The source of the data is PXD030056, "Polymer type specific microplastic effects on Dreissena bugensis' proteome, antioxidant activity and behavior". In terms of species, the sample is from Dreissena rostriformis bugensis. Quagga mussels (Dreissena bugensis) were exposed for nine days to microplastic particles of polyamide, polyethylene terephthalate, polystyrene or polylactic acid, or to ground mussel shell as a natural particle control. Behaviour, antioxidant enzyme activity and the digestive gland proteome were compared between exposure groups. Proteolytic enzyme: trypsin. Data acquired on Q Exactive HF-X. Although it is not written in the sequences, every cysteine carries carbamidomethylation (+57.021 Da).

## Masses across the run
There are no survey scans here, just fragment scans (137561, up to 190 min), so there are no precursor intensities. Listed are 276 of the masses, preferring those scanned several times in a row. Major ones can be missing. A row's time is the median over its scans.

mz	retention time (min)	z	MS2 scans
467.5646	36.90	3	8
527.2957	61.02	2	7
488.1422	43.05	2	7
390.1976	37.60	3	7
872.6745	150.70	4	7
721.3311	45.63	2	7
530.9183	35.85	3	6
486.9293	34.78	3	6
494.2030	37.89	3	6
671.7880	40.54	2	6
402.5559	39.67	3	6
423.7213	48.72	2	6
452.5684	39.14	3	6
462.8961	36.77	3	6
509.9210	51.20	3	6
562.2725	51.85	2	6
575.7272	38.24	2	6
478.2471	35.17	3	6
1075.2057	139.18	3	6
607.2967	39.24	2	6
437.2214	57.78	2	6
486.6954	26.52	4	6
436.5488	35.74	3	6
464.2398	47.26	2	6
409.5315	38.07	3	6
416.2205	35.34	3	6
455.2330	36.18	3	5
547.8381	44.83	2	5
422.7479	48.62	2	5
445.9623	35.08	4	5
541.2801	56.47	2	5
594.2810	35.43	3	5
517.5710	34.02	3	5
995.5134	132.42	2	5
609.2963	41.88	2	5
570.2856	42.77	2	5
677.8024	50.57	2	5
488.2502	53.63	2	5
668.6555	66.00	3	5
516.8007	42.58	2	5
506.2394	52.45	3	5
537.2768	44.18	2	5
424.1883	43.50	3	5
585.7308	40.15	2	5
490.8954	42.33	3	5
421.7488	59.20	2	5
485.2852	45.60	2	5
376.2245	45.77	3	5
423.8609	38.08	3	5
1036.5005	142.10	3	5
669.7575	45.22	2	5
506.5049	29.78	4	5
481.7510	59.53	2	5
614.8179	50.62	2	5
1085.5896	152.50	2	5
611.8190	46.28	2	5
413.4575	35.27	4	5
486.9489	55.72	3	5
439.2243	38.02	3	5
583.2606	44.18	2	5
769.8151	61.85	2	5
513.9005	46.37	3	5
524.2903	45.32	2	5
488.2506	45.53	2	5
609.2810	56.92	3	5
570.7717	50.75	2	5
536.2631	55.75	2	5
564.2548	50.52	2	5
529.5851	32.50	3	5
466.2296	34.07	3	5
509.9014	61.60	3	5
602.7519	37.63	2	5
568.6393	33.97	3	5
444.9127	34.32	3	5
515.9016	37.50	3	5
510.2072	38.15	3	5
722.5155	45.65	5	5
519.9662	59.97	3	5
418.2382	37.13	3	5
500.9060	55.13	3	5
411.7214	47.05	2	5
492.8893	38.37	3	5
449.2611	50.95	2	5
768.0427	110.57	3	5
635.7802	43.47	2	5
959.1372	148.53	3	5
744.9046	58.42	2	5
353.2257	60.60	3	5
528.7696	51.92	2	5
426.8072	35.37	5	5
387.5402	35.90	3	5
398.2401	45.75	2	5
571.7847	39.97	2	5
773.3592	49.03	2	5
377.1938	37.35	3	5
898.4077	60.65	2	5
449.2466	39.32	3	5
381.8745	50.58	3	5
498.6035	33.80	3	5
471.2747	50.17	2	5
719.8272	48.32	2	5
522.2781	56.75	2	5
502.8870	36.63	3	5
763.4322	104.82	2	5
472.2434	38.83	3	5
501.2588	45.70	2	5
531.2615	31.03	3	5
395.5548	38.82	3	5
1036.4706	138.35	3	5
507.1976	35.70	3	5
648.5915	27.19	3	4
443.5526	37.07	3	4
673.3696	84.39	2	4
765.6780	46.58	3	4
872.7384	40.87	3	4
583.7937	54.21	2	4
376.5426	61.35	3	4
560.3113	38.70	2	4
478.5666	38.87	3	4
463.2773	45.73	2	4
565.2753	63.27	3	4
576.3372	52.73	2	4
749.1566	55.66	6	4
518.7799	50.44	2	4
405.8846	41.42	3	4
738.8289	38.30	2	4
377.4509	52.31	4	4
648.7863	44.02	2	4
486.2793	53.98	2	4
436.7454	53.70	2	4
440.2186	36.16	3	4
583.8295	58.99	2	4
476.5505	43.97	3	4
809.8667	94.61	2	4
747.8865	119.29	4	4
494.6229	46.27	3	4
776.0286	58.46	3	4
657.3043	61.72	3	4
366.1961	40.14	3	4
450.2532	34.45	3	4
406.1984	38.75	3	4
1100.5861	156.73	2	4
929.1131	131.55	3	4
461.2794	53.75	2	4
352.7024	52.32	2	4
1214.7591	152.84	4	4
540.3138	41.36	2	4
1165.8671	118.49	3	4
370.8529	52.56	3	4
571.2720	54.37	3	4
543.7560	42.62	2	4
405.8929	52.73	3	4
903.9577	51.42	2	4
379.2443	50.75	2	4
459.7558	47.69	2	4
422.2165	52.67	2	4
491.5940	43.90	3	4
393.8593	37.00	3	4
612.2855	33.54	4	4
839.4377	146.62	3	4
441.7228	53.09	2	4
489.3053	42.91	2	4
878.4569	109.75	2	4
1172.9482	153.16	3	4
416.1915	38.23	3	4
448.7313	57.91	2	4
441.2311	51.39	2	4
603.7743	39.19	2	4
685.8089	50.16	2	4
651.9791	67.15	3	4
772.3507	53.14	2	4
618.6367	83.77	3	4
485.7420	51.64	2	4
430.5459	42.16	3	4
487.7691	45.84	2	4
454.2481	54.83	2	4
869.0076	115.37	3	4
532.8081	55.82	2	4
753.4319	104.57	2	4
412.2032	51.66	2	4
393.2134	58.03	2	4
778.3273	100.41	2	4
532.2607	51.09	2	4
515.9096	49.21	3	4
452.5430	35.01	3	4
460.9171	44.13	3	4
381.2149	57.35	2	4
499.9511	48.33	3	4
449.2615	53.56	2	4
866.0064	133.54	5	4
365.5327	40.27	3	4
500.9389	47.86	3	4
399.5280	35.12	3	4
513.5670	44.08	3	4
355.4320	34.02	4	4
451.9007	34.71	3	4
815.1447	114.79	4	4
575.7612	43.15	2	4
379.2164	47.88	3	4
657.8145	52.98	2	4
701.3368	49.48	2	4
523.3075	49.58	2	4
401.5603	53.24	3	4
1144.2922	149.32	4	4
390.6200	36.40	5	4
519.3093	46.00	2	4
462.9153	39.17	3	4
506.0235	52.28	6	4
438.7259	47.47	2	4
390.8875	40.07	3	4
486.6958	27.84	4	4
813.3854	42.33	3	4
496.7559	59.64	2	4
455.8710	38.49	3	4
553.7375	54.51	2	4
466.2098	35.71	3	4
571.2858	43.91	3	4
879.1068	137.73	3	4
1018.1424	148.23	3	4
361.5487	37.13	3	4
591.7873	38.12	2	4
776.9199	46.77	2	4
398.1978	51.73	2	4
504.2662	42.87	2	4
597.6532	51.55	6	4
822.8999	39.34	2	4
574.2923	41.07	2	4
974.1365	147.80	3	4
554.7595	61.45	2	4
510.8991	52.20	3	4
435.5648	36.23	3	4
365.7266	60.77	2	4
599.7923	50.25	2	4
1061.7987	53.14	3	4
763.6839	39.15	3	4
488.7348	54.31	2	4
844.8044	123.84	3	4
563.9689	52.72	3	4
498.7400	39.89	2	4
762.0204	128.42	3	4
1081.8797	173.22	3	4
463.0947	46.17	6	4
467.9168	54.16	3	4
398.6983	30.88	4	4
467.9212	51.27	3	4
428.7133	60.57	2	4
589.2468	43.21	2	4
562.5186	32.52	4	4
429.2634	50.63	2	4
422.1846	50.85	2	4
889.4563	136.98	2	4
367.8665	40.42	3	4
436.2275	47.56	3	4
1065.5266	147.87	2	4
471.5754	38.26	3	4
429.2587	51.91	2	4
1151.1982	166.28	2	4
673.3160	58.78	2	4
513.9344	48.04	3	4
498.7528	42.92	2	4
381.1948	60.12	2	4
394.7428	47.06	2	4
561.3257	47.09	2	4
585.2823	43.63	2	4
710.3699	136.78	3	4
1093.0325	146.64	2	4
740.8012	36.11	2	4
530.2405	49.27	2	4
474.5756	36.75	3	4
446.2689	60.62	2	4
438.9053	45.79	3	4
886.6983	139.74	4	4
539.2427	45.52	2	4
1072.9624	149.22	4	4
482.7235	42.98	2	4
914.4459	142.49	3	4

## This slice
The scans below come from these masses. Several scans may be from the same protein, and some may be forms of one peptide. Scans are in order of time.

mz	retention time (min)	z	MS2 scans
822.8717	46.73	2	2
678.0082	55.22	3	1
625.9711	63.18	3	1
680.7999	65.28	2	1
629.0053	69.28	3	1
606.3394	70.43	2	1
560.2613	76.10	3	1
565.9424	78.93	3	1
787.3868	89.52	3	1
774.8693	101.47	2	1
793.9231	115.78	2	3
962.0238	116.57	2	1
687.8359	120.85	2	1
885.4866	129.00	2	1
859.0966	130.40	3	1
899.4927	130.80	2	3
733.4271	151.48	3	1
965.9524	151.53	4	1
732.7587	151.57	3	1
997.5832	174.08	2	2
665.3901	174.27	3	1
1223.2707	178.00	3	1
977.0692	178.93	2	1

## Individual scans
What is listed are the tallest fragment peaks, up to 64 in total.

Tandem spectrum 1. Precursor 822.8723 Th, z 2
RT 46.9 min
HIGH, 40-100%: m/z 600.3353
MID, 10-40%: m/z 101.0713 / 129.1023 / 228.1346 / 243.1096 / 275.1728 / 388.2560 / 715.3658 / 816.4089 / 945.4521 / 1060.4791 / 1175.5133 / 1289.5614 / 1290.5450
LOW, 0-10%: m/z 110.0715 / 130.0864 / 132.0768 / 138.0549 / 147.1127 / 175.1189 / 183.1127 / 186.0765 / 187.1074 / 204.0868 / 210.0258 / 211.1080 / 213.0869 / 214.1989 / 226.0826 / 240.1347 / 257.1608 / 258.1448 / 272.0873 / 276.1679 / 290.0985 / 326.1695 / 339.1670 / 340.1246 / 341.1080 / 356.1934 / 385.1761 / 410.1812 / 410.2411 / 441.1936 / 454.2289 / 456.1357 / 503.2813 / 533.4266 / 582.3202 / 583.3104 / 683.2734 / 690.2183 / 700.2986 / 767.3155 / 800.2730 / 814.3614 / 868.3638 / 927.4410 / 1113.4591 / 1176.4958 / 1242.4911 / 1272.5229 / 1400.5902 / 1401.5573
Fragment matches: {"y1 +K": 147.1127, "y2 +Q": 275.1728, "y3 +L": 388.2560, "y4 +D": 503.2813, "y5 +P": 600.3353, "y6 +D": 715.3658, "y7 +T": 816.4089, "y8 +E": 945.4521, "y9 +D": 1060.4791, "y10 +D": 1175.5133, "y11 +N": 1289.5614, "b2 +IN": 228.1346, "b3 +Q": 356.1934, "b6 +NDD": 700.2986, "y1-H2O": 129.1023, "y1-NH3": 130.0864, "y2-H2O": 257.1608, "y2-NH3": 258.1448, "y5-H2O": 582.3202, "y5-NH3": 583.3104, "y8-H2O": 927.4410, "y11-NH3": 1272.5229, "y12-NH3": 1400.5902, "b2-NH3": 211.1080, "b3-NH3": 339.1670, "b6-NH3": 683.2734, "precursor-NH3^2": 814.3614, "internal DP": 213.0869, "internal NQ": 243.1096, "internal PDL": 326.1695, "internal PDLQ": 454.2289, "imm. Q": 101.0713}
What it could be:
- INQNDDETDPDLQK	99%

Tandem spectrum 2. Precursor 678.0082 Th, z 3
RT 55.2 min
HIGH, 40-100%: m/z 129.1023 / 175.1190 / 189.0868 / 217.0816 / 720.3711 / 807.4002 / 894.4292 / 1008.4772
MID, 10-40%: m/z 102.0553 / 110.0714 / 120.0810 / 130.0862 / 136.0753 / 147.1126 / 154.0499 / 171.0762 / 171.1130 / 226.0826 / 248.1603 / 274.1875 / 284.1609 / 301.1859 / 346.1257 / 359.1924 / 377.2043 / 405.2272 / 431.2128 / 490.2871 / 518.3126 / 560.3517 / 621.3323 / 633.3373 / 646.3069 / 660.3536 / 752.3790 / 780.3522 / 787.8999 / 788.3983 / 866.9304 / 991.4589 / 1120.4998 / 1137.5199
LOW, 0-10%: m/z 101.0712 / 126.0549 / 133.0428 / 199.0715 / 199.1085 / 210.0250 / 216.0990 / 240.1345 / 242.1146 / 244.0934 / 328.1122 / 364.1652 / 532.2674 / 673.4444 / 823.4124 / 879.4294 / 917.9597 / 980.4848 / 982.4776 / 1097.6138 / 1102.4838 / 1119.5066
Fragment matches: {"y1 +R": 175.1190, "y5": 560.3517, "y6 +I": 673.4444, "y11^2": 621.3323, "y13^2 +FD": 752.3790, "y14^2 +A": 787.8999, "y15^2 +A": 823.4124, "y16^2 +S": 866.9304, "b2 +TP": 199.1085, "b15^2": 780.3522, "a2": 171.1130, "imm. Q": 101.0712, "imm. E": 102.0553, "imm. H": 110.0714, "imm. F": 120.0810, "y14^2 isotope": 788.3983}
What it could be:
- TPTSAAFDSQESHISVAKR	99%
Probably co-isolated: SEENSSSDLMVR, charge 2, m/z 677.30; its peaks: b2 217.0816, y2 274.1875, b3 346.1257, y3 405.2272, y4 518.3126, y5 633.3373, y6 720.3711, y7 807.4002, y8 894.4292, y9 1008.4772, y10 1137.5199

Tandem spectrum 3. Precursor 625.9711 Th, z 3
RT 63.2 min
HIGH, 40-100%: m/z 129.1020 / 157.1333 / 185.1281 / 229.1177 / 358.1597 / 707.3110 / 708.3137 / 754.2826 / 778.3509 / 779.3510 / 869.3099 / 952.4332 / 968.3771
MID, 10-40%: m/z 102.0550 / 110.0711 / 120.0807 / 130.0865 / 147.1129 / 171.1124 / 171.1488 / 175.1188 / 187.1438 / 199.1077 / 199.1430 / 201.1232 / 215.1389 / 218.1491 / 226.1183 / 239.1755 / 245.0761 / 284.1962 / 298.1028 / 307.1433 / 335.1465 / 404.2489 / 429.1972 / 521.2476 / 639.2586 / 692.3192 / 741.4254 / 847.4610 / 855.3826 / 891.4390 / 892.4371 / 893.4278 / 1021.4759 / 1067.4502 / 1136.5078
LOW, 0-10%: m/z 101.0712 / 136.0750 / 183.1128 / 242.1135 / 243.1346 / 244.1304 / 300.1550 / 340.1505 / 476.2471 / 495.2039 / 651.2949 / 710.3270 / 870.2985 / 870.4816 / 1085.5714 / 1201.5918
Fragment matches: {"y1 +K": 147.1129, "y2 +A": 218.1491, "y4 +SV": 404.2489, "y7 +SHI": 741.4254, "y8 +E": 870.4816, "y10 +SQ": 1085.5714, "b2 +TP": 199.1077, "b3 +T": 300.1550, "y1-H2O": 129.1020, "y1-NH3": 130.0865, "y2-NH3": 201.1232, "a2": 171.1124, "imm. Q": 101.0712, "imm. E": 102.0550, "imm. H": 110.0711, "imm. F": 120.0807}
What it could be:
- TPTSAAFDSQESHISVAK	90%
Probably co-isolated: QGEM(+15.99)AFDKPYSEETAR, charge 3, m/z 625.61; its peaks: y1 175.1188, y4 476.2471, y6 692.3192, y7 855.3826, y8 952.4332

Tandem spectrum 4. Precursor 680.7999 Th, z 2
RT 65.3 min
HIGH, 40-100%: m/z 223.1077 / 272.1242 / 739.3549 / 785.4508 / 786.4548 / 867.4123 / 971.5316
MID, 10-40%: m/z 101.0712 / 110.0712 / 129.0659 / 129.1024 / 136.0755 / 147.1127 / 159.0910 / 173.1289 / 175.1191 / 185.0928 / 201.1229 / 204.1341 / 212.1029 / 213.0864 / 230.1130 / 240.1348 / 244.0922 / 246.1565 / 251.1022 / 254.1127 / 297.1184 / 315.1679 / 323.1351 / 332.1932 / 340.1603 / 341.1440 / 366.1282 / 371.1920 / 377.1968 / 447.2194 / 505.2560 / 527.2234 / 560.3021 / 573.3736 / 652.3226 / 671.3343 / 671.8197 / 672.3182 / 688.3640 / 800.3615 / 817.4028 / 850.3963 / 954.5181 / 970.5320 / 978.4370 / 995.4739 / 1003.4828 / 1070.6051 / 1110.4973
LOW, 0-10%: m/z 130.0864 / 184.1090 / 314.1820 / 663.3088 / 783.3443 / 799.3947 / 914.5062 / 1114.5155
Fragment matches: {"y1 +R": 175.1191, "y2 +A": 246.1565, "y3 +M": 377.1968, "y4 +Q": 505.2560, "y5 +F": 652.3226, "y6 +S": 739.3549, "y7 +Q": 867.4123, "y8 +Q": 995.4739, "y9 +D": 1110.4973, "b2 +SY": 251.1022, "b3 +D": 366.1282, "y8-NH3": 978.4370, "a2": 223.1077, "imm. Q": 101.0712, "imm. Y": 136.0755}
What it could be:
- SYDQQSFQMAR	99%
Probably co-isolated: STTVGQPDSVVIR, charge 2, m/z 679.87; its peaks: y5 573.3736, b7 671.3343, y7 785.4508, y9 970.5320

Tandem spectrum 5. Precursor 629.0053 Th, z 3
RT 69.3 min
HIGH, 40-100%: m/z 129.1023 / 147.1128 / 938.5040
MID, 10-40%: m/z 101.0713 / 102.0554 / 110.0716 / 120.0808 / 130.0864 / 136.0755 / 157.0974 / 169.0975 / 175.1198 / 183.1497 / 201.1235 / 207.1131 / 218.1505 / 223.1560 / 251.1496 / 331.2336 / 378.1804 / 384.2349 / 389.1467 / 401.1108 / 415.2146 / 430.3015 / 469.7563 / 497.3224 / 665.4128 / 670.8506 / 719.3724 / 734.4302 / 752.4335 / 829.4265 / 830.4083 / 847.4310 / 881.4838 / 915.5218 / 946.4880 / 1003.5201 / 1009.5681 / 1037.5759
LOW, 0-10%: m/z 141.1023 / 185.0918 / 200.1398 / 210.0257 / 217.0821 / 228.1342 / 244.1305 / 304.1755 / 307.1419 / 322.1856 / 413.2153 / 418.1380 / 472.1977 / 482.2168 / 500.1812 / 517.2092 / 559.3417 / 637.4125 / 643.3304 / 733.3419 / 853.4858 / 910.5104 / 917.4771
Fragment matches: {"y1 +K": 147.1128, "y2 +A": 218.1505, "y3 +L": 331.2336, "y4 +V": 430.3015, "y5 +E": 559.3417, "y6 +C": 719.3724, "y7 +Q": 847.4310, "y8 +V": 946.4880, "y9 +G": 1003.5201, "b2 +LN": 228.1342, "b3 +R": 384.2349, "b4 +I": 497.3224, "b6 +PA": 665.4128, "b7 +S": 752.4335, "b8 +E": 881.4838, "b9 +G": 938.5040, "b9^2": 469.7563, "b10 +V": 1037.5759, "y1-H2O": 129.1023, "y1-NH3": 130.0864, "y2-NH3": 201.1235, "y7-H2O": 829.4265, "y7-NH3": 830.4083, "y7-H2O^2": 415.2146, "b7-H2O": 734.4302, "a2": 200.1398, "a6": 637.4125, "a8": 853.4858, "a9": 910.5104, "internal PA-CO": 141.1023, "internal GV": 157.0974, "internal PA": 169.0975, "internal SE": 217.0821, "internal CEV": 389.1467, "internal QCE": 418.1380, "internal VQCE": 517.2092, "imm. Q": 101.0713, "imm. E": 102.0554}
What it could be:
- LNRIPASEGVQCEVLAK with an M+1 precursor	99%

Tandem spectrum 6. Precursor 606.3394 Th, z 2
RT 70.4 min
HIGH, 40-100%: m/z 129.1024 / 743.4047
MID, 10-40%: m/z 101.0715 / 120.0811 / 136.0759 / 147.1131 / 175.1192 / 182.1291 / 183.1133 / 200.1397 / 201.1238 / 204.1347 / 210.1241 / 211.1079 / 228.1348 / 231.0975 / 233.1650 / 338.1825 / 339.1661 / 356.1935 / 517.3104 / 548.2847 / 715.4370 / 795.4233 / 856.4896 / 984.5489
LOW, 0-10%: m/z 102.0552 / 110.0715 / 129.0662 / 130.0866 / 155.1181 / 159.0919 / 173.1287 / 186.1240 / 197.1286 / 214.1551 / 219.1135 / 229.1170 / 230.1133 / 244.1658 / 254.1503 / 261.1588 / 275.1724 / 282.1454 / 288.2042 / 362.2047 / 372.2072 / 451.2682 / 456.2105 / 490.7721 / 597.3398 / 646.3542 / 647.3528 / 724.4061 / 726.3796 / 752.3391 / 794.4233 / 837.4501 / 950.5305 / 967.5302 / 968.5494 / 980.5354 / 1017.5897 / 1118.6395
Fragment matches: {"y1 +R": 175.1192, "y2 +I": 288.2042, "y4 +TQ": 517.3104, "y5 +E": 646.3542, "y6 +P": 743.4047, "y6^2": 372.2072, "y7 +L": 856.4896, "y8 +Q": 984.5489, "b2 +QV": 228.1348, "b3 +Q": 356.1935, "y6-NH3": 726.3796, "y8-NH3": 967.5302, "b2-H2O": 210.1241, "b2-NH3": 211.1079, "b3-H2O": 338.1825, "b3-NH3": 339.1661, "b4-H2O": 451.2682, "a1": 101.0715, "a2": 200.1397, "precursor-H2O^2": 597.3398, "internal TQ": 230.1133, "internal ET": 231.0975, "internal PETQ": 456.2105, "imm. E": 102.0552}
What it could be:
- QVQLPETQIR	99%

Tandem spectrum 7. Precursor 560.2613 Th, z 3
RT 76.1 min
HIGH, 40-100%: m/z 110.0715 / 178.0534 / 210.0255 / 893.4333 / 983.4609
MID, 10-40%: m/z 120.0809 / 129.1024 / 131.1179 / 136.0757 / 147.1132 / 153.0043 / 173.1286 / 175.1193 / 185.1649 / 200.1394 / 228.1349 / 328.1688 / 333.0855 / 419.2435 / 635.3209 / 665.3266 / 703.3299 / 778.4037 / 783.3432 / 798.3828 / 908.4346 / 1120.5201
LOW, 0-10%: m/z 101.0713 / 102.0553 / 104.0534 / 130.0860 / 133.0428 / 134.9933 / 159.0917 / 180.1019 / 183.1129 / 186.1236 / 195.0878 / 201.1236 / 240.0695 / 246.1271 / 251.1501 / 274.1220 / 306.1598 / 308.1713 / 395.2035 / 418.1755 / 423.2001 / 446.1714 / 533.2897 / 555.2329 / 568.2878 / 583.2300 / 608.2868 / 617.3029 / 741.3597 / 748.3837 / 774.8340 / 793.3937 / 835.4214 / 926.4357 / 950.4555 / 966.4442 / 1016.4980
Fragment matches: {"y1 +R": 175.1193, "y2 +M": 306.1598, "y3 +L": 419.2435, "y5 +TD": 635.3209, "y6 +Y": 798.3828, "y7 +Q": 926.4357, "y8 +G": 983.4609, "y9 +H": 1120.5201, "y10^2 +I": 617.3029, "y12^2 +GD": 703.3299, "y13^2 +C": 783.3432, "b2 +IC": 274.1220, "b4 +GD": 446.1714, "y7-H2O": 908.4346, "y8-NH3": 966.4442, "y13-NH3^2": 774.8340, "a2": 246.1271, "a4": 418.1755, "internal IHG": 308.1713, "internal CGD": 333.0855, "internal GDIH": 423.2001, "imm. Q": 101.0713, "imm. M": 104.0534, "imm. H": 110.0715, "imm. C(cam)": 133.0428, "imm. Y": 136.0757}
What it could be:
- ICGDIHGQYTDLMR	99%

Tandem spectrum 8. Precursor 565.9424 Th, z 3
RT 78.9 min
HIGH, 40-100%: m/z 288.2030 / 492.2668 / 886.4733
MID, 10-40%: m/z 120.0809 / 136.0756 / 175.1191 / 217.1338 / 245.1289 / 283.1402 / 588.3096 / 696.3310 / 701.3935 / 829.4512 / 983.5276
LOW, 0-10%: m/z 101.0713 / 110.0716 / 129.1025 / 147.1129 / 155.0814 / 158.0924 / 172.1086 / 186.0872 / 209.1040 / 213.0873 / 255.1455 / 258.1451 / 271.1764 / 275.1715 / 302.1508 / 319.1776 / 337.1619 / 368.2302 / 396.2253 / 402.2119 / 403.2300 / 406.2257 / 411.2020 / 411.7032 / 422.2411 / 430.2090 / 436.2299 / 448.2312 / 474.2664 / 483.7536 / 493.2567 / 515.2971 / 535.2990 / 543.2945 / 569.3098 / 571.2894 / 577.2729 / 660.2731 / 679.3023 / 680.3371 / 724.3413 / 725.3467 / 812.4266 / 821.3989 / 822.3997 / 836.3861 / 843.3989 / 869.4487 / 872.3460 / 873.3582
Fragment matches: {"y1 +K": 147.1129, "y2 +Q": 275.1715, "y3 +F": 422.2411, "y4 +F": 569.3098, "y11^2": 680.3371, "b2 +AH": 209.1040, "b3 +Q": 337.1619, "b4 +V": 436.2299, "b5 +V": 535.2990, "b8 +EDG": 836.3861, "y1-H2O": 129.1025, "y2-NH3": 258.1451, "y6-NH3": 843.3989, "imm. Q": 101.0713, "imm. H": 110.0716, "imm. F": 120.0809, "imm. Y": 136.0756}
What it could be:
- AHQVVEDGYQFFQK	90%
Probably co-isolated: FPGQLNADLR, charge 2, m/z 565.80; its peaks: y1 175.1191, b2 245.1289, y2 288.2030, b3 302.1508, y3 403.2300, b4 430.2090, y4 474.2664, b5 543.2945, y5 588.3096, y6 701.3935, y7 829.4512, y8 886.4733, y9 983.5276

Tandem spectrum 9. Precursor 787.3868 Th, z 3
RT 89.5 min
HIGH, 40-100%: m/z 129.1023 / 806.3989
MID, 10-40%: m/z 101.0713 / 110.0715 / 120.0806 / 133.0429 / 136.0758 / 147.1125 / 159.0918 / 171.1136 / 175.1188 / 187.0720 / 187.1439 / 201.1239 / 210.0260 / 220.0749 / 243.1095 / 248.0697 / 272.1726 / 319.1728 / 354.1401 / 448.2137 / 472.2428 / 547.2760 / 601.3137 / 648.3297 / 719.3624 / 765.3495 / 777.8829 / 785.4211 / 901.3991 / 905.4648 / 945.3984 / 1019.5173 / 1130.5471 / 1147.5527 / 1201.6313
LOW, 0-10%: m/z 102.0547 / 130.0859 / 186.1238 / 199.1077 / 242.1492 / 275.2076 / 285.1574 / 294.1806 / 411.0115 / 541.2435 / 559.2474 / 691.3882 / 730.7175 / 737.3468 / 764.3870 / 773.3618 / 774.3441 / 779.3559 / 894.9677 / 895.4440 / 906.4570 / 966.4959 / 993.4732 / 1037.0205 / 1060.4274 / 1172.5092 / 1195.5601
Fragment matches: {"y1 +R": 175.1188, "y3 +SG": 319.1728, "y4 +E": 448.2137, "y5 +V": 547.2760, "y6 +T": 648.3297, "y7 +A": 719.3624, "y8 +S": 806.3989, "y9 +V": 905.4648, "y10 +N": 1019.5173, "y11 +Q": 1147.5527, "b4": 559.2474, "b6 +VD": 773.3618, "b7 +Q": 901.3991, "y11-NH3": 1130.5471, "b4-H2O": 541.2435, "b10-NH3": 1195.5601, "imm. Q": 101.0713, "imm. E": 102.0547, "imm. W": 159.0918}
What it could be:
- WDKEVDQPTLQNVSATVESGR with an M+1 precursor	98%

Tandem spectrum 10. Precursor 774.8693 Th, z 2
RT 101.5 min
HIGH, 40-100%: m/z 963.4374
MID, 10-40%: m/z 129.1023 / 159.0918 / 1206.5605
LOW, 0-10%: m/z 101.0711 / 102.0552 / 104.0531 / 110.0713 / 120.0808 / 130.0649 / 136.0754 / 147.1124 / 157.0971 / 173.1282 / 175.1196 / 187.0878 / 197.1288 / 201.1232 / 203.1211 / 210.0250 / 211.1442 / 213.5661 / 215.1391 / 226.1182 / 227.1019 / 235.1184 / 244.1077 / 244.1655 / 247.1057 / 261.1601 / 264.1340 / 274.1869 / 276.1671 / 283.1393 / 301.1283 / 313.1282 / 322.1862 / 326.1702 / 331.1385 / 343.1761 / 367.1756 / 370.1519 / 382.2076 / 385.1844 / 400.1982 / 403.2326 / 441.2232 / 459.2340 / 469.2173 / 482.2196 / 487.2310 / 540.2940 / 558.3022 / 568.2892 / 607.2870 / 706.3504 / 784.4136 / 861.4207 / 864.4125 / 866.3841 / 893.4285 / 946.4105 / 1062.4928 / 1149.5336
Fragment matches: {"y1 +R": 175.1196, "y2 +T": 276.1671, "y5 +AME": 607.2870, "y6 +V": 706.3504, "y7 +C": 866.3841, "y8 +P": 963.4374, "y8^2": 482.2196, "y9 +V": 1062.4928, "y10 +S": 1149.5336, "y11 +G": 1206.5605, "b2 +VG": 157.0971, "b3 +W": 343.1761, "b4 +G": 400.1982, "b5 +S": 487.2310, "y8-NH3": 946.4105, "b5-H2O": 469.2173, "b6-H2O": 568.2892, "a2": 129.1023, "a5": 459.2340, "internal VP": 197.1288, "internal GW": 244.1077, "internal GWG": 301.1283, "internal WGS-H2O": 313.1282, "internal WGS": 331.1385, "imm. E": 102.0552, "imm. M": 104.0531, "imm. W": 159.0918}
What it could be:
- VGWGSVPCVAMETR	99%

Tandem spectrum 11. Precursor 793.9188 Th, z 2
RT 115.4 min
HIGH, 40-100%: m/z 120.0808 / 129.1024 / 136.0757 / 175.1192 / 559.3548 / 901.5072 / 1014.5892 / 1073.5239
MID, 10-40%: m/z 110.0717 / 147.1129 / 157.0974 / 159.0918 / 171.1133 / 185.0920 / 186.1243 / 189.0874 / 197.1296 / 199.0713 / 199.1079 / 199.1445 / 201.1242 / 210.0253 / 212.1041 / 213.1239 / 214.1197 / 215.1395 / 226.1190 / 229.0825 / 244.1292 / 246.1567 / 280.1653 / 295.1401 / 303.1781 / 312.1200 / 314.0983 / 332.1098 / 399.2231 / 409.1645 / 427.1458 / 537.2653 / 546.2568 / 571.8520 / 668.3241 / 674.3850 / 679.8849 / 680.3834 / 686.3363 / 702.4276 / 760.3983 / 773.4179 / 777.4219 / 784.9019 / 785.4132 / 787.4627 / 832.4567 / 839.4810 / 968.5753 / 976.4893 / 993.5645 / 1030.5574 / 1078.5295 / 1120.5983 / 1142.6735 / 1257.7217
Fragment matches: {"y1 +R": 175.1192, "y2 +A": 246.1567, "y5 +SII": 559.3548, "y6 +D": 674.3850, "y7 +I": 787.4627, "y8 +N": 901.5072, "y9 +L": 1014.5892, "y10 +K": 1142.6735, "y10^2": 571.8520, "y11 +D": 1257.7217, "y12^2 +T": 679.8849, "b2 +(+42.01)-AD": 229.0825, "b6": 686.3363, "b3-H2O": 312.1200, "b4-H2O": 427.1458, "b6-H2O": 668.3241, "precursor-H2O^2": 784.9019, "precursor-NH3^2": 785.4132, "internal DTD-H2O": 314.0983, "internal DTD": 332.1098, "y12^2 isotope": 680.3834}
What it could be:
- (+42.01)-ADTDKLNIDSIIAR	99%

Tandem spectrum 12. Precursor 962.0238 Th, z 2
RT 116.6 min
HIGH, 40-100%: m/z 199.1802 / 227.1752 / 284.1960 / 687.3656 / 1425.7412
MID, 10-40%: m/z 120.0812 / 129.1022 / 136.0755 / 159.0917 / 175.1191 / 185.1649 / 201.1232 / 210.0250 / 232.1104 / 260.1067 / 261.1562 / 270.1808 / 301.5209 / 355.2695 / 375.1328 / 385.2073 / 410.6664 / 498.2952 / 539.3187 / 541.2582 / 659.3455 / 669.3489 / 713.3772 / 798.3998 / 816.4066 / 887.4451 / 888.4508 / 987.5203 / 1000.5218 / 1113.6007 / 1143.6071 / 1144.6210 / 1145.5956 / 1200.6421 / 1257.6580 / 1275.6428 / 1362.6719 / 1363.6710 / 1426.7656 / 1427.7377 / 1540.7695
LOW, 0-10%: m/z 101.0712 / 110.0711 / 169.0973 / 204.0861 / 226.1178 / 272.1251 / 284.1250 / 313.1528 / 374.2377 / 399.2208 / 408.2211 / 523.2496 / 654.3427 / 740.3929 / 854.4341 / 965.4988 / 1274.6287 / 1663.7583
Fragment matches: {"y2 +NK": 261.1562, "y3 +I": 374.2377, "y6 +PSE": 687.3656, "y7 +E": 816.4066, "y8 +A": 887.4451, "y9 +L": 1000.5218, "y10 +I": 1113.6007, "y11 +S": 1200.6421, "y12 +G": 1257.6580, "y14 +PA": 1425.7412, "y14^2": 713.3772, "y15 +D": 1540.7695, "b2 +II": 227.1752, "b3 +G": 284.1960, "b5 +VD": 498.2952, "y1-H2O": 129.1022, "y6-H2O": 669.3489, "y7-H2O": 798.3998, "a2": 199.1802, "internal PA": 169.0973, "internal SI": 201.1232, "internal PAG": 226.1178, "internal IGV": 270.1808, "internal GVD": 272.1251, "internal DPA": 284.1250, "internal IGVD": 385.2073, "internal PAGSIL": 539.3187, "internal PSEIN": 541.2582}
What it could be:
- IIGVDPAGSILAEPSEINK	99%
Probably co-isolated: CVDWSMGVVTQGAENLR, charge 2, m/z 961.44; its peaks: y1 175.1191, b2 260.1067, b3 375.1328, y6 659.3455, y8 888.4508, y9 987.5203, y11 1143.6071

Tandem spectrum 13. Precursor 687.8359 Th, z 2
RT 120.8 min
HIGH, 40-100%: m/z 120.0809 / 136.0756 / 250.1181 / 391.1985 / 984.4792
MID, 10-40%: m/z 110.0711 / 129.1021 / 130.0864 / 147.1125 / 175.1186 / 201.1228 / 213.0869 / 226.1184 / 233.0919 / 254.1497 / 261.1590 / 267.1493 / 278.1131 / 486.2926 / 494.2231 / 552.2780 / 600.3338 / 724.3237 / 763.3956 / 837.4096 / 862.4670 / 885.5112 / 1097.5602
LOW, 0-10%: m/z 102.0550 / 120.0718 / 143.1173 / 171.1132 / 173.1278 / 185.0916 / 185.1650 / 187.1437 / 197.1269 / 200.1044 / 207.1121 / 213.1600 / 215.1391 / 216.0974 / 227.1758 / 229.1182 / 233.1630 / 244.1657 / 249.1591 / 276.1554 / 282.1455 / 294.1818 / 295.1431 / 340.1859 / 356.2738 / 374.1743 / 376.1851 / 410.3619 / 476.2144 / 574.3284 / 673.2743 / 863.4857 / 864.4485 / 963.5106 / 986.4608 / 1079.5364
Fragment matches: {"y1 +R": 175.1186, "y4 +YVD": 552.2780, "y6 +GD": 724.3237, "y7 +L": 837.4096, "y8 +F": 984.4792, "y9 +L": 1097.5602, "b2 +NY": 278.1131, "b3 +L": 391.1985, "b8": 986.4608, "b3-NH3": 374.1743, "a2": 250.1181, "internal LG-CO": 143.1173, "internal LG": 171.1132, "internal LF-CO": 233.1630, "internal LF": 261.1590, "imm. F": 120.0809, "imm. Y": 136.0756}
What it could be:
- NYLFLGDYVDR	99%

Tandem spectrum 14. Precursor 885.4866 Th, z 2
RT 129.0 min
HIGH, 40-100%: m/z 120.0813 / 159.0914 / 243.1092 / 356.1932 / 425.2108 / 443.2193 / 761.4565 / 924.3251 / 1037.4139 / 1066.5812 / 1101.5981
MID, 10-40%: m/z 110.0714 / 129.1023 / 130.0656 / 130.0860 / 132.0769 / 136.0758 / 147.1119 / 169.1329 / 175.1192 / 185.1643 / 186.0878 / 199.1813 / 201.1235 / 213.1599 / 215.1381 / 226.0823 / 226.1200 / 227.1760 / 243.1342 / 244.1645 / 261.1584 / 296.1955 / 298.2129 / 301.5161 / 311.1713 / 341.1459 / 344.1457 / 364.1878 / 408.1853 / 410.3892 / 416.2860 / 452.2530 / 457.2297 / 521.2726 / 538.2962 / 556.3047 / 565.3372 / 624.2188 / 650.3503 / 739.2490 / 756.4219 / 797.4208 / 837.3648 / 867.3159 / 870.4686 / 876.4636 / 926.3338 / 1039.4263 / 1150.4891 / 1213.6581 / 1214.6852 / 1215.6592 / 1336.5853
Fragment matches: {"y1 +K": 147.1119, "y4 +FTG": 452.2530, "y5 +L": 565.3372, "y7 +PV": 761.4565, "y10 +PQD": 1101.5981, "y11 +I": 1214.6852, "b2 +NQ": 243.1092, "b3 +I": 356.1932, "b4 +S": 443.2193, "b5 +I": 556.3047, "y1-H2O": 129.1023, "y1-NH3": 130.0860, "b2-NH3": 226.0823, "b4-H2O": 425.2108, "b5-H2O": 538.2962, "internal PQD": 341.1459, "internal PQDPVL": 650.3503, "imm. F": 120.0813}
What it could be:
- NQISIIPQDPVLFTGK	90%
Probably co-isolated: ILAWSEGESTNQWLIGQDECCR, charge 3, m/z 884.73; its peaks: y1 175.1192, b2 227.1760, b3 298.2129, y5 739.2490, y7 924.3251, y8 1037.4139, y10 1336.5853

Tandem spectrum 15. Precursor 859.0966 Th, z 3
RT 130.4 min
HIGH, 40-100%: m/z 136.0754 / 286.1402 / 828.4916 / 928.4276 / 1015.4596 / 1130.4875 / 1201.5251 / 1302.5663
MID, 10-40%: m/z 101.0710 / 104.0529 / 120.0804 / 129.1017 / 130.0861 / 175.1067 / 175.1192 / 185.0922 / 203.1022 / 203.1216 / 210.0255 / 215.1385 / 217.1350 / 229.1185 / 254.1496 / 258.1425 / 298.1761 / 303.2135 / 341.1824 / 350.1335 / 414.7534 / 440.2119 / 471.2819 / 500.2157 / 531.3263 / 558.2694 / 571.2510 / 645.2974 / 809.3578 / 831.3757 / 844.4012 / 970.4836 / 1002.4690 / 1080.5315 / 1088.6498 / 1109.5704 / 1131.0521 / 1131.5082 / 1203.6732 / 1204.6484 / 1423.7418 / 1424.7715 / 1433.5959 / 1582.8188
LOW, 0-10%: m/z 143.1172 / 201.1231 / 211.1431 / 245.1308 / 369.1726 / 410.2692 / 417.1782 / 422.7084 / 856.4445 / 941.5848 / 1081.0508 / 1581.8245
Fragment matches: {"y2 +RK": 303.2135, "y4 +LD": 531.3263, "y7 +PTV": 828.4916, "y7^2": 414.7534, "y8 +L": 941.5848, "y9 +F": 1088.6498, "y10 +D": 1203.6732, "y12 +GY": 1423.7418, "y14 +GT": 1581.8245, "b2 +TT": 203.1022, "y1-H2O": 129.1017, "y1-NH3": 130.0861, "b2-H2O": 185.0922, "b3-H2O": 298.1761, "a2": 175.1067, "internal GYE": 350.1335, "imm. F": 120.0804, "imm. Y": 136.0754, "y14 isotope": 1582.8188}
What it could be:
- TTITGYEVEGTGYDFLPTVLDRK	90%
Probably co-isolated: DGLMTADSPWSGYYR, charge 2, m/z 859.88; its peaks: y1 175.1192, b3 286.1402, b4 417.1782, y4 558.2694, y5 645.2974, y6 831.3757, y7 928.4276, y8 1015.4596, y9 1130.4875, y10 1201.5251, y11 1302.5663

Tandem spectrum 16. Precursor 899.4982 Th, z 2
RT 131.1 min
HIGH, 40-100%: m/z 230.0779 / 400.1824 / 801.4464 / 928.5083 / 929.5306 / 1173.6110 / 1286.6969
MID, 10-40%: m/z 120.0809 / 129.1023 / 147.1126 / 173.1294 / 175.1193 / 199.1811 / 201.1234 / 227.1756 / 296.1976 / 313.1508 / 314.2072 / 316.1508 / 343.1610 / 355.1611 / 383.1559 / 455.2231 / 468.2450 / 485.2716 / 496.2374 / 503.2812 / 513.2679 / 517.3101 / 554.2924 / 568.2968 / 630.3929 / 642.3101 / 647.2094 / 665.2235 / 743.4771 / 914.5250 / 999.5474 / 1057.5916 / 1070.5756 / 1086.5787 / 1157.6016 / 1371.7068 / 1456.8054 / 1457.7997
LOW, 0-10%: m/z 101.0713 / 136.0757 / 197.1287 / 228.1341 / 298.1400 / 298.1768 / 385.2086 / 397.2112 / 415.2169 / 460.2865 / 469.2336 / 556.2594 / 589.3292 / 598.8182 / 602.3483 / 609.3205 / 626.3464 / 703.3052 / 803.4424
Fragment matches: {"y1 +K": 147.1126, "y4 +ENL": 503.2812, "y5 +V": 602.3483, "y9": 1070.5756, "y10 +S": 1157.6016, "y12 +DV": 1371.7068, "b2 +LI": 227.1756, "b3 +S": 314.2072, "y1-H2O": 129.1023, "y4-H2O": 485.2716, "b3-H2O": 296.1976, "a2": 199.1811}
What it could be:
- LISIDVSPELEVENLK	99%

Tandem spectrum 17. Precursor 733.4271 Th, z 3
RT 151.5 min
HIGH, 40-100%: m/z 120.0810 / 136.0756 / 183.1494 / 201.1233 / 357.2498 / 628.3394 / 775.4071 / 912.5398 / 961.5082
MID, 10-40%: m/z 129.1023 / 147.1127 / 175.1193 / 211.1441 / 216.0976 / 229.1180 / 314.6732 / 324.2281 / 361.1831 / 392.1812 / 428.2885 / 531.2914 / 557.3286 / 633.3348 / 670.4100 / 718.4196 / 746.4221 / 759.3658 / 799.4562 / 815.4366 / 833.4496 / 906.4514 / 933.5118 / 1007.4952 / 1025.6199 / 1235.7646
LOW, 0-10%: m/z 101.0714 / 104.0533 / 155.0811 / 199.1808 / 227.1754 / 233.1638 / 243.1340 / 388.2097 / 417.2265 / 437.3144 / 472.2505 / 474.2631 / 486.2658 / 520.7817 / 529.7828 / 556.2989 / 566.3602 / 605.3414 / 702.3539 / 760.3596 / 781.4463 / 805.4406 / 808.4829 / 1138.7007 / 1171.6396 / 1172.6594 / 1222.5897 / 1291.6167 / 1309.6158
Fragment matches: {"y1 +K": 147.1127, "y3 +PL": 357.2498, "y4 +A": 428.2885, "y5 +E": 557.3286, "y6 +L": 670.4100, "y7 +E": 799.4562, "y8 +L": 912.5398, "y9 +L": 1025.6199, "y10 +I": 1138.7007, "y11 +P": 1235.7646, "b4": 486.2658, "b5 +F": 633.3348, "b6 +L": 746.4221, "b7 +S": 833.4496, "b7^2": 417.2265, "b8 +Q": 961.5082, "b9^2 +P": 529.7828, "b10 +I": 1171.6396, "y1-H2O": 129.1023, "y7-H2O": 781.4463, "b7-H2O": 815.4366, "b8-H2O^2": 472.2505, "b9-H2O^2": 520.7817, "a5": 605.3414, "a6": 718.4196, "a8": 933.5118, "internal PI-CO": 183.1494, "internal IL-CO": 199.1808, "internal LS": 201.1233, "internal PI": 211.1441, "internal SQ": 216.0976, "internal IL": 227.1754, "internal EL": 243.1340, "internal PIL": 324.2281, "internal PILL": 437.3144, "imm. Q": 101.0714, "imm. F": 120.0810}
What it could be:
- SRELFLSQPILLELEAPLK with an M+2 precursor	99%

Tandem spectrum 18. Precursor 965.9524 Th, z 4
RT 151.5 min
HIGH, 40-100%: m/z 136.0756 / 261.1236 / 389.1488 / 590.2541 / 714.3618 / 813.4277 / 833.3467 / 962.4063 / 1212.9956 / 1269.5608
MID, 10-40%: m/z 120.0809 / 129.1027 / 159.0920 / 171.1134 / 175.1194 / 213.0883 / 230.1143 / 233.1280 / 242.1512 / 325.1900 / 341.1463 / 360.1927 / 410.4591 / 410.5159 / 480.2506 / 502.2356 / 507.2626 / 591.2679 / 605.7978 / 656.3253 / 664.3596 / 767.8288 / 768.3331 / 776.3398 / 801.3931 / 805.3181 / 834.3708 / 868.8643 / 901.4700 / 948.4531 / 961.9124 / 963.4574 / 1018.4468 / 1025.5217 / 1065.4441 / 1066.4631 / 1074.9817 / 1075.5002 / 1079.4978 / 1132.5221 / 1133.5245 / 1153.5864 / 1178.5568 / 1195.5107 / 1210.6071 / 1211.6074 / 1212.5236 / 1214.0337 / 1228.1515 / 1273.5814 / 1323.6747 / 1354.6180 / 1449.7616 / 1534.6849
Fragment matches: {"y1 +R": 175.1194, "y5": 590.2541, "y6 +W": 776.3398, "y7 +G": 833.3467, "y9 +TM": 1065.4441, "y13": 1534.6849, "y13^2": 767.8288, "y15^2 +SD": 868.8643, "y16^2 +W": 961.9124, "y17^2 +L": 1018.4468, "y18^2 +L": 1074.9817, "y19^2 +D": 1132.5221, "y20^2 +C": 1212.5236, "b6": 714.3618, "b7 +V": 813.4277, "b9 +PD": 1025.5217, "b10 +Q": 1153.5864, "b11 +G": 1210.6071, "b11^2": 605.7978, "b12 +L": 1323.6747, "y18-NH3^2": 1066.4631, "internal GL": 171.1134, "internal PD": 213.0883, "internal PDQ": 341.1463, "internal LCD": 389.1488, "internal LLCD": 502.2356, "imm. W": 159.0920, "y13^2 isotope": 768.3331, "y16^2 isotope": 962.4063, "b11 isotope": 1211.6074}
What it could be:
- IMRPTDVPDQGLLCDLLWSDPDKETMGWGENDR with an M+1 precursor	99%

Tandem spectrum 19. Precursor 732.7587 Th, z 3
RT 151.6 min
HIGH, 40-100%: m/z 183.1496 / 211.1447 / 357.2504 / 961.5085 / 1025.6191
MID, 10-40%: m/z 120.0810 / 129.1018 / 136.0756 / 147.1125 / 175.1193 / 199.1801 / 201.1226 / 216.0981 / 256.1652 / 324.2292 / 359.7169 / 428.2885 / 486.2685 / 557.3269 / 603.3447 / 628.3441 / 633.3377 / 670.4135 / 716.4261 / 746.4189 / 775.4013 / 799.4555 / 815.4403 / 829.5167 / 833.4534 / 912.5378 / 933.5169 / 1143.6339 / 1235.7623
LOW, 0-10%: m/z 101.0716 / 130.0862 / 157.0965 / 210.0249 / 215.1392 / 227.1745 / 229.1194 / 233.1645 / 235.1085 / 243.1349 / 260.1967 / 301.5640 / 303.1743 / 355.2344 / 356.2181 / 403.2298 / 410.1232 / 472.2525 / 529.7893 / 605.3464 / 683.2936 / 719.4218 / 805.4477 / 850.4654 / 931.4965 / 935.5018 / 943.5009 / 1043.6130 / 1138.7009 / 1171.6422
Fragment matches: {"y1 +K": 147.1125, "y2 +L": 260.1967, "y3 +P": 357.2504, "y4 +A": 428.2885, "y5 +E": 557.3269, "y6 +L": 670.4135, "y7 +E": 799.4555, "y8 +L": 912.5378, "y9 +L": 1025.6191, "y10 +I": 1138.7009, "y11 +P": 1235.7623, "b4": 486.2685, "b5 +F": 633.3377, "b6 +L": 746.4189, "b7 +S": 833.4534, "b8 +Q": 961.5085, "b9^2 +P": 529.7893, "b10 +I": 1171.6422, "y1-H2O": 129.1018, "y1-NH3": 130.0862, "b7-H2O": 815.4403, "b8-H2O": 943.5009, "b8-H2O^2": 472.2525, "a8": 933.5169, "internal PI-CO": 183.1496, "internal IL-CO": 199.1801, "internal LS": 201.1226, "internal PI": 211.1447, "internal EL-CO": 215.1392, "internal SQ": 216.0981, "internal IL": 227.1745, "internal EL": 243.1349, "internal PIL": 324.2292, "internal LLE": 356.2181, "imm. Q": 101.0716, "imm. F": 120.0810}
What it could be:
- SRELFLSQPILLELEAPLK	99%

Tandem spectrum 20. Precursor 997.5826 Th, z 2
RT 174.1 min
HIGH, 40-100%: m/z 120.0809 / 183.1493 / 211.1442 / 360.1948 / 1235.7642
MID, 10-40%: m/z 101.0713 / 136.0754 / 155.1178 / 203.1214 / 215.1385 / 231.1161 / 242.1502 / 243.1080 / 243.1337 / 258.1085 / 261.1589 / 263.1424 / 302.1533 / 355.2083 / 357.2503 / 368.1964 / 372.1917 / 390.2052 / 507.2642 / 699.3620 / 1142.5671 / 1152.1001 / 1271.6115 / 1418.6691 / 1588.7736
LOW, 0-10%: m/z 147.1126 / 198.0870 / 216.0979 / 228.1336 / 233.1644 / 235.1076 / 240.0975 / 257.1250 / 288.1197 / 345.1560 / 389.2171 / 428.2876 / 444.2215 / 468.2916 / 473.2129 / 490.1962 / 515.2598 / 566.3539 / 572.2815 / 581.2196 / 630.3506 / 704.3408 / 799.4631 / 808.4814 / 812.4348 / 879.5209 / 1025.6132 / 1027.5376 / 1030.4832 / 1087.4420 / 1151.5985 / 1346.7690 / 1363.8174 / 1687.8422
Fragment matches: {"y1 +K": 147.1126, "y3 +PL": 357.2503, "y4 +A": 428.2876, "y7 +ELE": 799.4631, "y9 +LL": 1025.6132, "y11 +PI": 1235.7642, "y12 +Q": 1363.8174, "b2 +EI": 243.1337, "b3 +F": 390.2052, "b3-H2O": 372.1917, "a2": 215.1385, "internal FLQ": 389.2171, "internal PILLE": 566.3539, "imm. Q": 101.0713, "imm. F": 120.0809}
What it could be:
- EIFLQQPILLELEAPLK	99%

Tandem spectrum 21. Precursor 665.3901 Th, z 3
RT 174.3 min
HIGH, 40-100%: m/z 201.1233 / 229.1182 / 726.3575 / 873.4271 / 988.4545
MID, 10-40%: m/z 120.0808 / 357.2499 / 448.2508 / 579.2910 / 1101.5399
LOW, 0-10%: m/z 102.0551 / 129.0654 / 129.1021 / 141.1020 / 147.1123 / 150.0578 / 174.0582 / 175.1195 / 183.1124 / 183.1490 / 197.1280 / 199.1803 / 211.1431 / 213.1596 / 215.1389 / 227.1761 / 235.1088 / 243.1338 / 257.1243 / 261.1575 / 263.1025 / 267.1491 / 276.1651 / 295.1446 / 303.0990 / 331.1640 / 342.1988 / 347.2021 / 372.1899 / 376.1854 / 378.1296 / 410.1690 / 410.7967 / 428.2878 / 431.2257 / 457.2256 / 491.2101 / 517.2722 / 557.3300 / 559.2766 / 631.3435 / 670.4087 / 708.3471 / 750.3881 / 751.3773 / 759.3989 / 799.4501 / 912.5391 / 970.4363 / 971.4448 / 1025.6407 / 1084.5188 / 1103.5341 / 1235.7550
The same neutral mass as scan 20, in a different charge state and at about the same time. The peaks in common include that scan's b2, y1, y3, y4, y7 and y11.
Fragment matches: {"y1 +K": 147.1123, "y3 +PL": 357.2499, "y4 +A": 428.2878, "y5 +E": 557.3300, "y6 +L": 670.4087, "y7 +E": 799.4501, "y8 +L": 912.5391, "y9 +L": 1025.6407, "y11 +PI": 1235.7550, "b2 +EI": 243.1338, "b5 +FLQ": 631.3435, "b6 +Q": 759.3989, "y1-H2O": 129.1021, "b3-H2O": 372.1899, "a1": 102.0551, "a2": 215.1389, "imm. F": 120.0808}
What it could be:
- EIFLQQPILLELEAPLK	90%

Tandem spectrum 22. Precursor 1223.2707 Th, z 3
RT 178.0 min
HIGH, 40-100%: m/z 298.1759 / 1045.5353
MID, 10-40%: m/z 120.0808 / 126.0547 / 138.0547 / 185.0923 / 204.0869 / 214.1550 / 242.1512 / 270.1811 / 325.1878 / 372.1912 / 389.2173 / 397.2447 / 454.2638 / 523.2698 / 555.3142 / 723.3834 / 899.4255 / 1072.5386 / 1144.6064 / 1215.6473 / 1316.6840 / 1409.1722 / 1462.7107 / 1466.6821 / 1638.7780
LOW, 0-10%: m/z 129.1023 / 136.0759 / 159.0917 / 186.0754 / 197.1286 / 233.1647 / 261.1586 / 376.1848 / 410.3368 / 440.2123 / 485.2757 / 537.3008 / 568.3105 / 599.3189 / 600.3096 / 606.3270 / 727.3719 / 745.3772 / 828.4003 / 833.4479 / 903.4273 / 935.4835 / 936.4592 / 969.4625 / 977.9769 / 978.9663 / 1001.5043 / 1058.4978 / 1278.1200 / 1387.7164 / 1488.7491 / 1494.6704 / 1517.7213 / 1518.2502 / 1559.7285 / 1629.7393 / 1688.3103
Fragment matches: {"y8": 935.4835, "y9 +H": 1072.5386, "y13": 1517.7213, "y17^2": 977.9769, "b2 +QI": 242.1512, "b3 +F": 389.2173, "b6 +LDQ": 745.3772, "y1-H2O": 129.1023, "y17-NH3^2": 969.4625, "b3-NH3": 372.1912, "b4-NH3": 485.2757, "b5-H2O": 599.3189, "b5-NH3": 600.3096, "b6-H2O": 727.3719, "a2": 214.1550, "imm. F": 120.0808}
What it could be:
- QIFLDQPNLLELECPINICGDIHGQFDDLLK	60%
- something else	40%

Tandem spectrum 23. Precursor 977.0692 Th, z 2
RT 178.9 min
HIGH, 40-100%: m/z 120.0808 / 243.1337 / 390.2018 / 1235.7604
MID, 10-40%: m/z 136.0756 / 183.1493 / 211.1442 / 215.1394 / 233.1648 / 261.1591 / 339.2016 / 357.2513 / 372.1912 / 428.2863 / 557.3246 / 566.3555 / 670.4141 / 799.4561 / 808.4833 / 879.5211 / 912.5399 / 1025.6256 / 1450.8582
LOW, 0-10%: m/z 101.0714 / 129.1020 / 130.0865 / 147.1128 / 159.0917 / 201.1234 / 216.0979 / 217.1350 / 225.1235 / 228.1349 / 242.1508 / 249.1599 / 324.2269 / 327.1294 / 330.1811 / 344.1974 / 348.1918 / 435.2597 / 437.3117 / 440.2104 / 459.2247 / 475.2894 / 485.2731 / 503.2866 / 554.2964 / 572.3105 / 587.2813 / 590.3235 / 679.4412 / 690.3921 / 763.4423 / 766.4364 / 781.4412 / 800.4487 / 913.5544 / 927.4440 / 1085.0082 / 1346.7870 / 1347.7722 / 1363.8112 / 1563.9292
Against scan 19, the neutral mass is about 243.13 Da lighter. Shared peaks include scan 19's y3, y4, y5, y6, y7, y8, y9 and y11. Moved by the same mass: scan 19's b4 to 243.1337 (b2 here), b5 to 390.2018 (b3 here), b6 to 503.2866 (b4 here), b7 to 590.3235 (b5 here).
Fragment matches: {"y1 +K": 147.1128, "y3 +PL": 357.2513, "y4 +A": 428.2863, "y5 +E": 557.3246, "y6 +L": 670.4141, "y7 +E": 799.4561, "y8 +L": 912.5399, "y9 +L": 1025.6256, "y11 +PI": 1235.7604, "y12 +Q": 1363.8112, "y13 +S": 1450.8582, "y14 +L": 1563.9292, "b2 +EL": 243.1337, "b3 +F": 390.2018, "b4 +L": 503.2866, "b5 +S": 590.3235, "y1-H2O": 129.1020, "y1-NH3": 130.0865, "y7-H2O": 781.4412, "y12-NH3": 1346.7870, "b2-H2O": 225.1235, "b3-H2O": 372.1912, "b4-H2O": 485.2731, "b5-H2O": 572.3105, "a2": 215.1394, "a4": 475.2894, "internal PI-CO": 183.1493, "internal LS": 201.1234, "internal PI": 211.1442, "internal SQ": 216.0979, "internal LF-CO": 233.1648, "internal LF": 261.1591, "internal PIL": 324.2269, "internal FLS-H2O": 330.1811, "internal QPI": 339.2016, "internal FLS": 348.1918, "internal PILL": 437.3117, "internal PILLE": 566.3555, "internal PILLEL": 679.4412, "imm. Q": 101.0714, "imm. F": 120.0808}
What it could be:
- ELFLSQPILLELEAPLK	99%

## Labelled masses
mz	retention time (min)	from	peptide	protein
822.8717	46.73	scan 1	INQNDDETDPDLQK	Ubiquitin-like domain-containing protein (A0A9D4D8V0)
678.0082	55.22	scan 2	TPTSAAFDSQESHISVAKR	Cystathionine beta-synthase (A0A9D4C1J5)
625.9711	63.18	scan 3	TPTSAAFDSQESHISVAK	Cystathionine beta-synthase (A0A9D4C1J5)
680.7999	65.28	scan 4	SYDQQSFQMAR	Cystathionine beta-synthase (A0A9D4C1J5)
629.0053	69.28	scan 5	LNRIPASEGVQCEVLAK with an M+1 precursor	Cystathionine beta-synthase (A0A9D4C1J5)
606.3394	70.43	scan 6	QVQLPETQIR	a variant or close relative of Serine/threonine-protein phosphatase (A0A9D4N0A9)
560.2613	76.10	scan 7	ICGDIHGQYTDLMR	a variant or close relative of Serine/threonine-protein phosphatase (A0A9D4N0A9)
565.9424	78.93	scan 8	AHQVVEDGYQFFQK	a variant or close relative of Serine/threonine-protein phosphatase (A0A9D4N0A9)
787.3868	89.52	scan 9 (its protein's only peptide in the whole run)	WDKEVDQPTLQNVSATVESGR with an M+1 precursor	Uncharacterized protein (A0A9D4JPT5) (rests on one peptide)
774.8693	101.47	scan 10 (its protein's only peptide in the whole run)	VGWGSVPCVAMETR	L-serine ammonia-lyase (A0A9D4MYF4) (rests on one peptide)
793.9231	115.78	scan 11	(+42.01)-ADTDKLNIDSIIAR	Serine/threonine-protein phosphatase (A0A9D4N0A9)
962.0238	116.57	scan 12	IIGVDPAGSILAEPSEINK	Cystathionine beta-synthase (A0A9D4C1J5)
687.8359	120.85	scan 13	NYLFLGDYVDR	Serine/threonine-protein phosphatase (A0A9D4N0A9)
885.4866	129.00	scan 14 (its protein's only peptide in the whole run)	NQISIIPQDPVLFTGK	Uncharacterized protein (A0A9D4JPT5) (rests on one peptide)
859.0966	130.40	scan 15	TTITGYEVEGTGYDFLPTVLDRK	Cystathionine beta-synthase (A0A9D4C1J5)
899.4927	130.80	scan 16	LISIDVSPELEVENLK	Ubiquitin-like domain-containing protein (A0A9D4D8V0)
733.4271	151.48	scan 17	SRELFLSQPILLELEAPLK with an M+2 precursor	Serine/threonine-protein phosphatase (A0A9D4N0A9)
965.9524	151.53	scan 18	IMRPTDVPDQGLLCDLLWSDPDKETMGWGENDR with an M+1 precursor	Serine/threonine-protein phosphatase (A0A9D4N0A9)
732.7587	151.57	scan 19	SRELFLSQPILLELEAPLK	Serine/threonine-protein phosphatase (A0A9D4N0A9)
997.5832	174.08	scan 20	EIFLQQPILLELEAPLK	a variant or close relative of Serine/threonine-protein phosphatase (A0A9D4N0A9)
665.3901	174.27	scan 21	EIFLQQPILLELEAPLK	a variant or close relative of Serine/threonine-protein phosphatase (A0A9D4N0A9)
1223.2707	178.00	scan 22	QIFLDQPNLLELECPINICGDIHGQFDDLLK (uncertain)	a variant or close relative of Serine/threonine-protein phosphatase (A0A9D4N0A9), if the peptide is right
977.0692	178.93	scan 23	ELFLSQPILLELEAPLK	Serine/threonine-protein phosphatase (A0A9D4N0A9)

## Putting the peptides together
- Scans 1 and 16: 2 peptides of Ubiquitin-like domain-containing protein (DPMN_048055, A0A9D4D8V0, Dreissena polymorpha). These scans cover residues 12-27 and 347-360 of its 378 residues.
- Scans 2, 3, 4, 5, 12 and 15: 6 peptides of Cystathionine beta-synthase (DPMN_058196, A0A9D4C1J5, Dreissena polymorpha). These scans cover residues 69-85, 168-186, 254-295 and 303-313 of its 387 residues.
- Scans 6, 7, 8, 11, 13, 17, 18, 19, 20, 21 and 23: 9 peptides of Serine/threonine-protein phosphatase (DPMN_009335, A0A9D4N0A9, Dreissena polymorpha) or of its close relatives. Scan 22 may belong here too.
- Scans 9 and 14: 2 peptides of Uncharacterized protein (DPMN_143990, A0A9D4JPT5, Dreissena polymorpha). These scans cover residues 120-140 and 866-881 of its 1207 residues.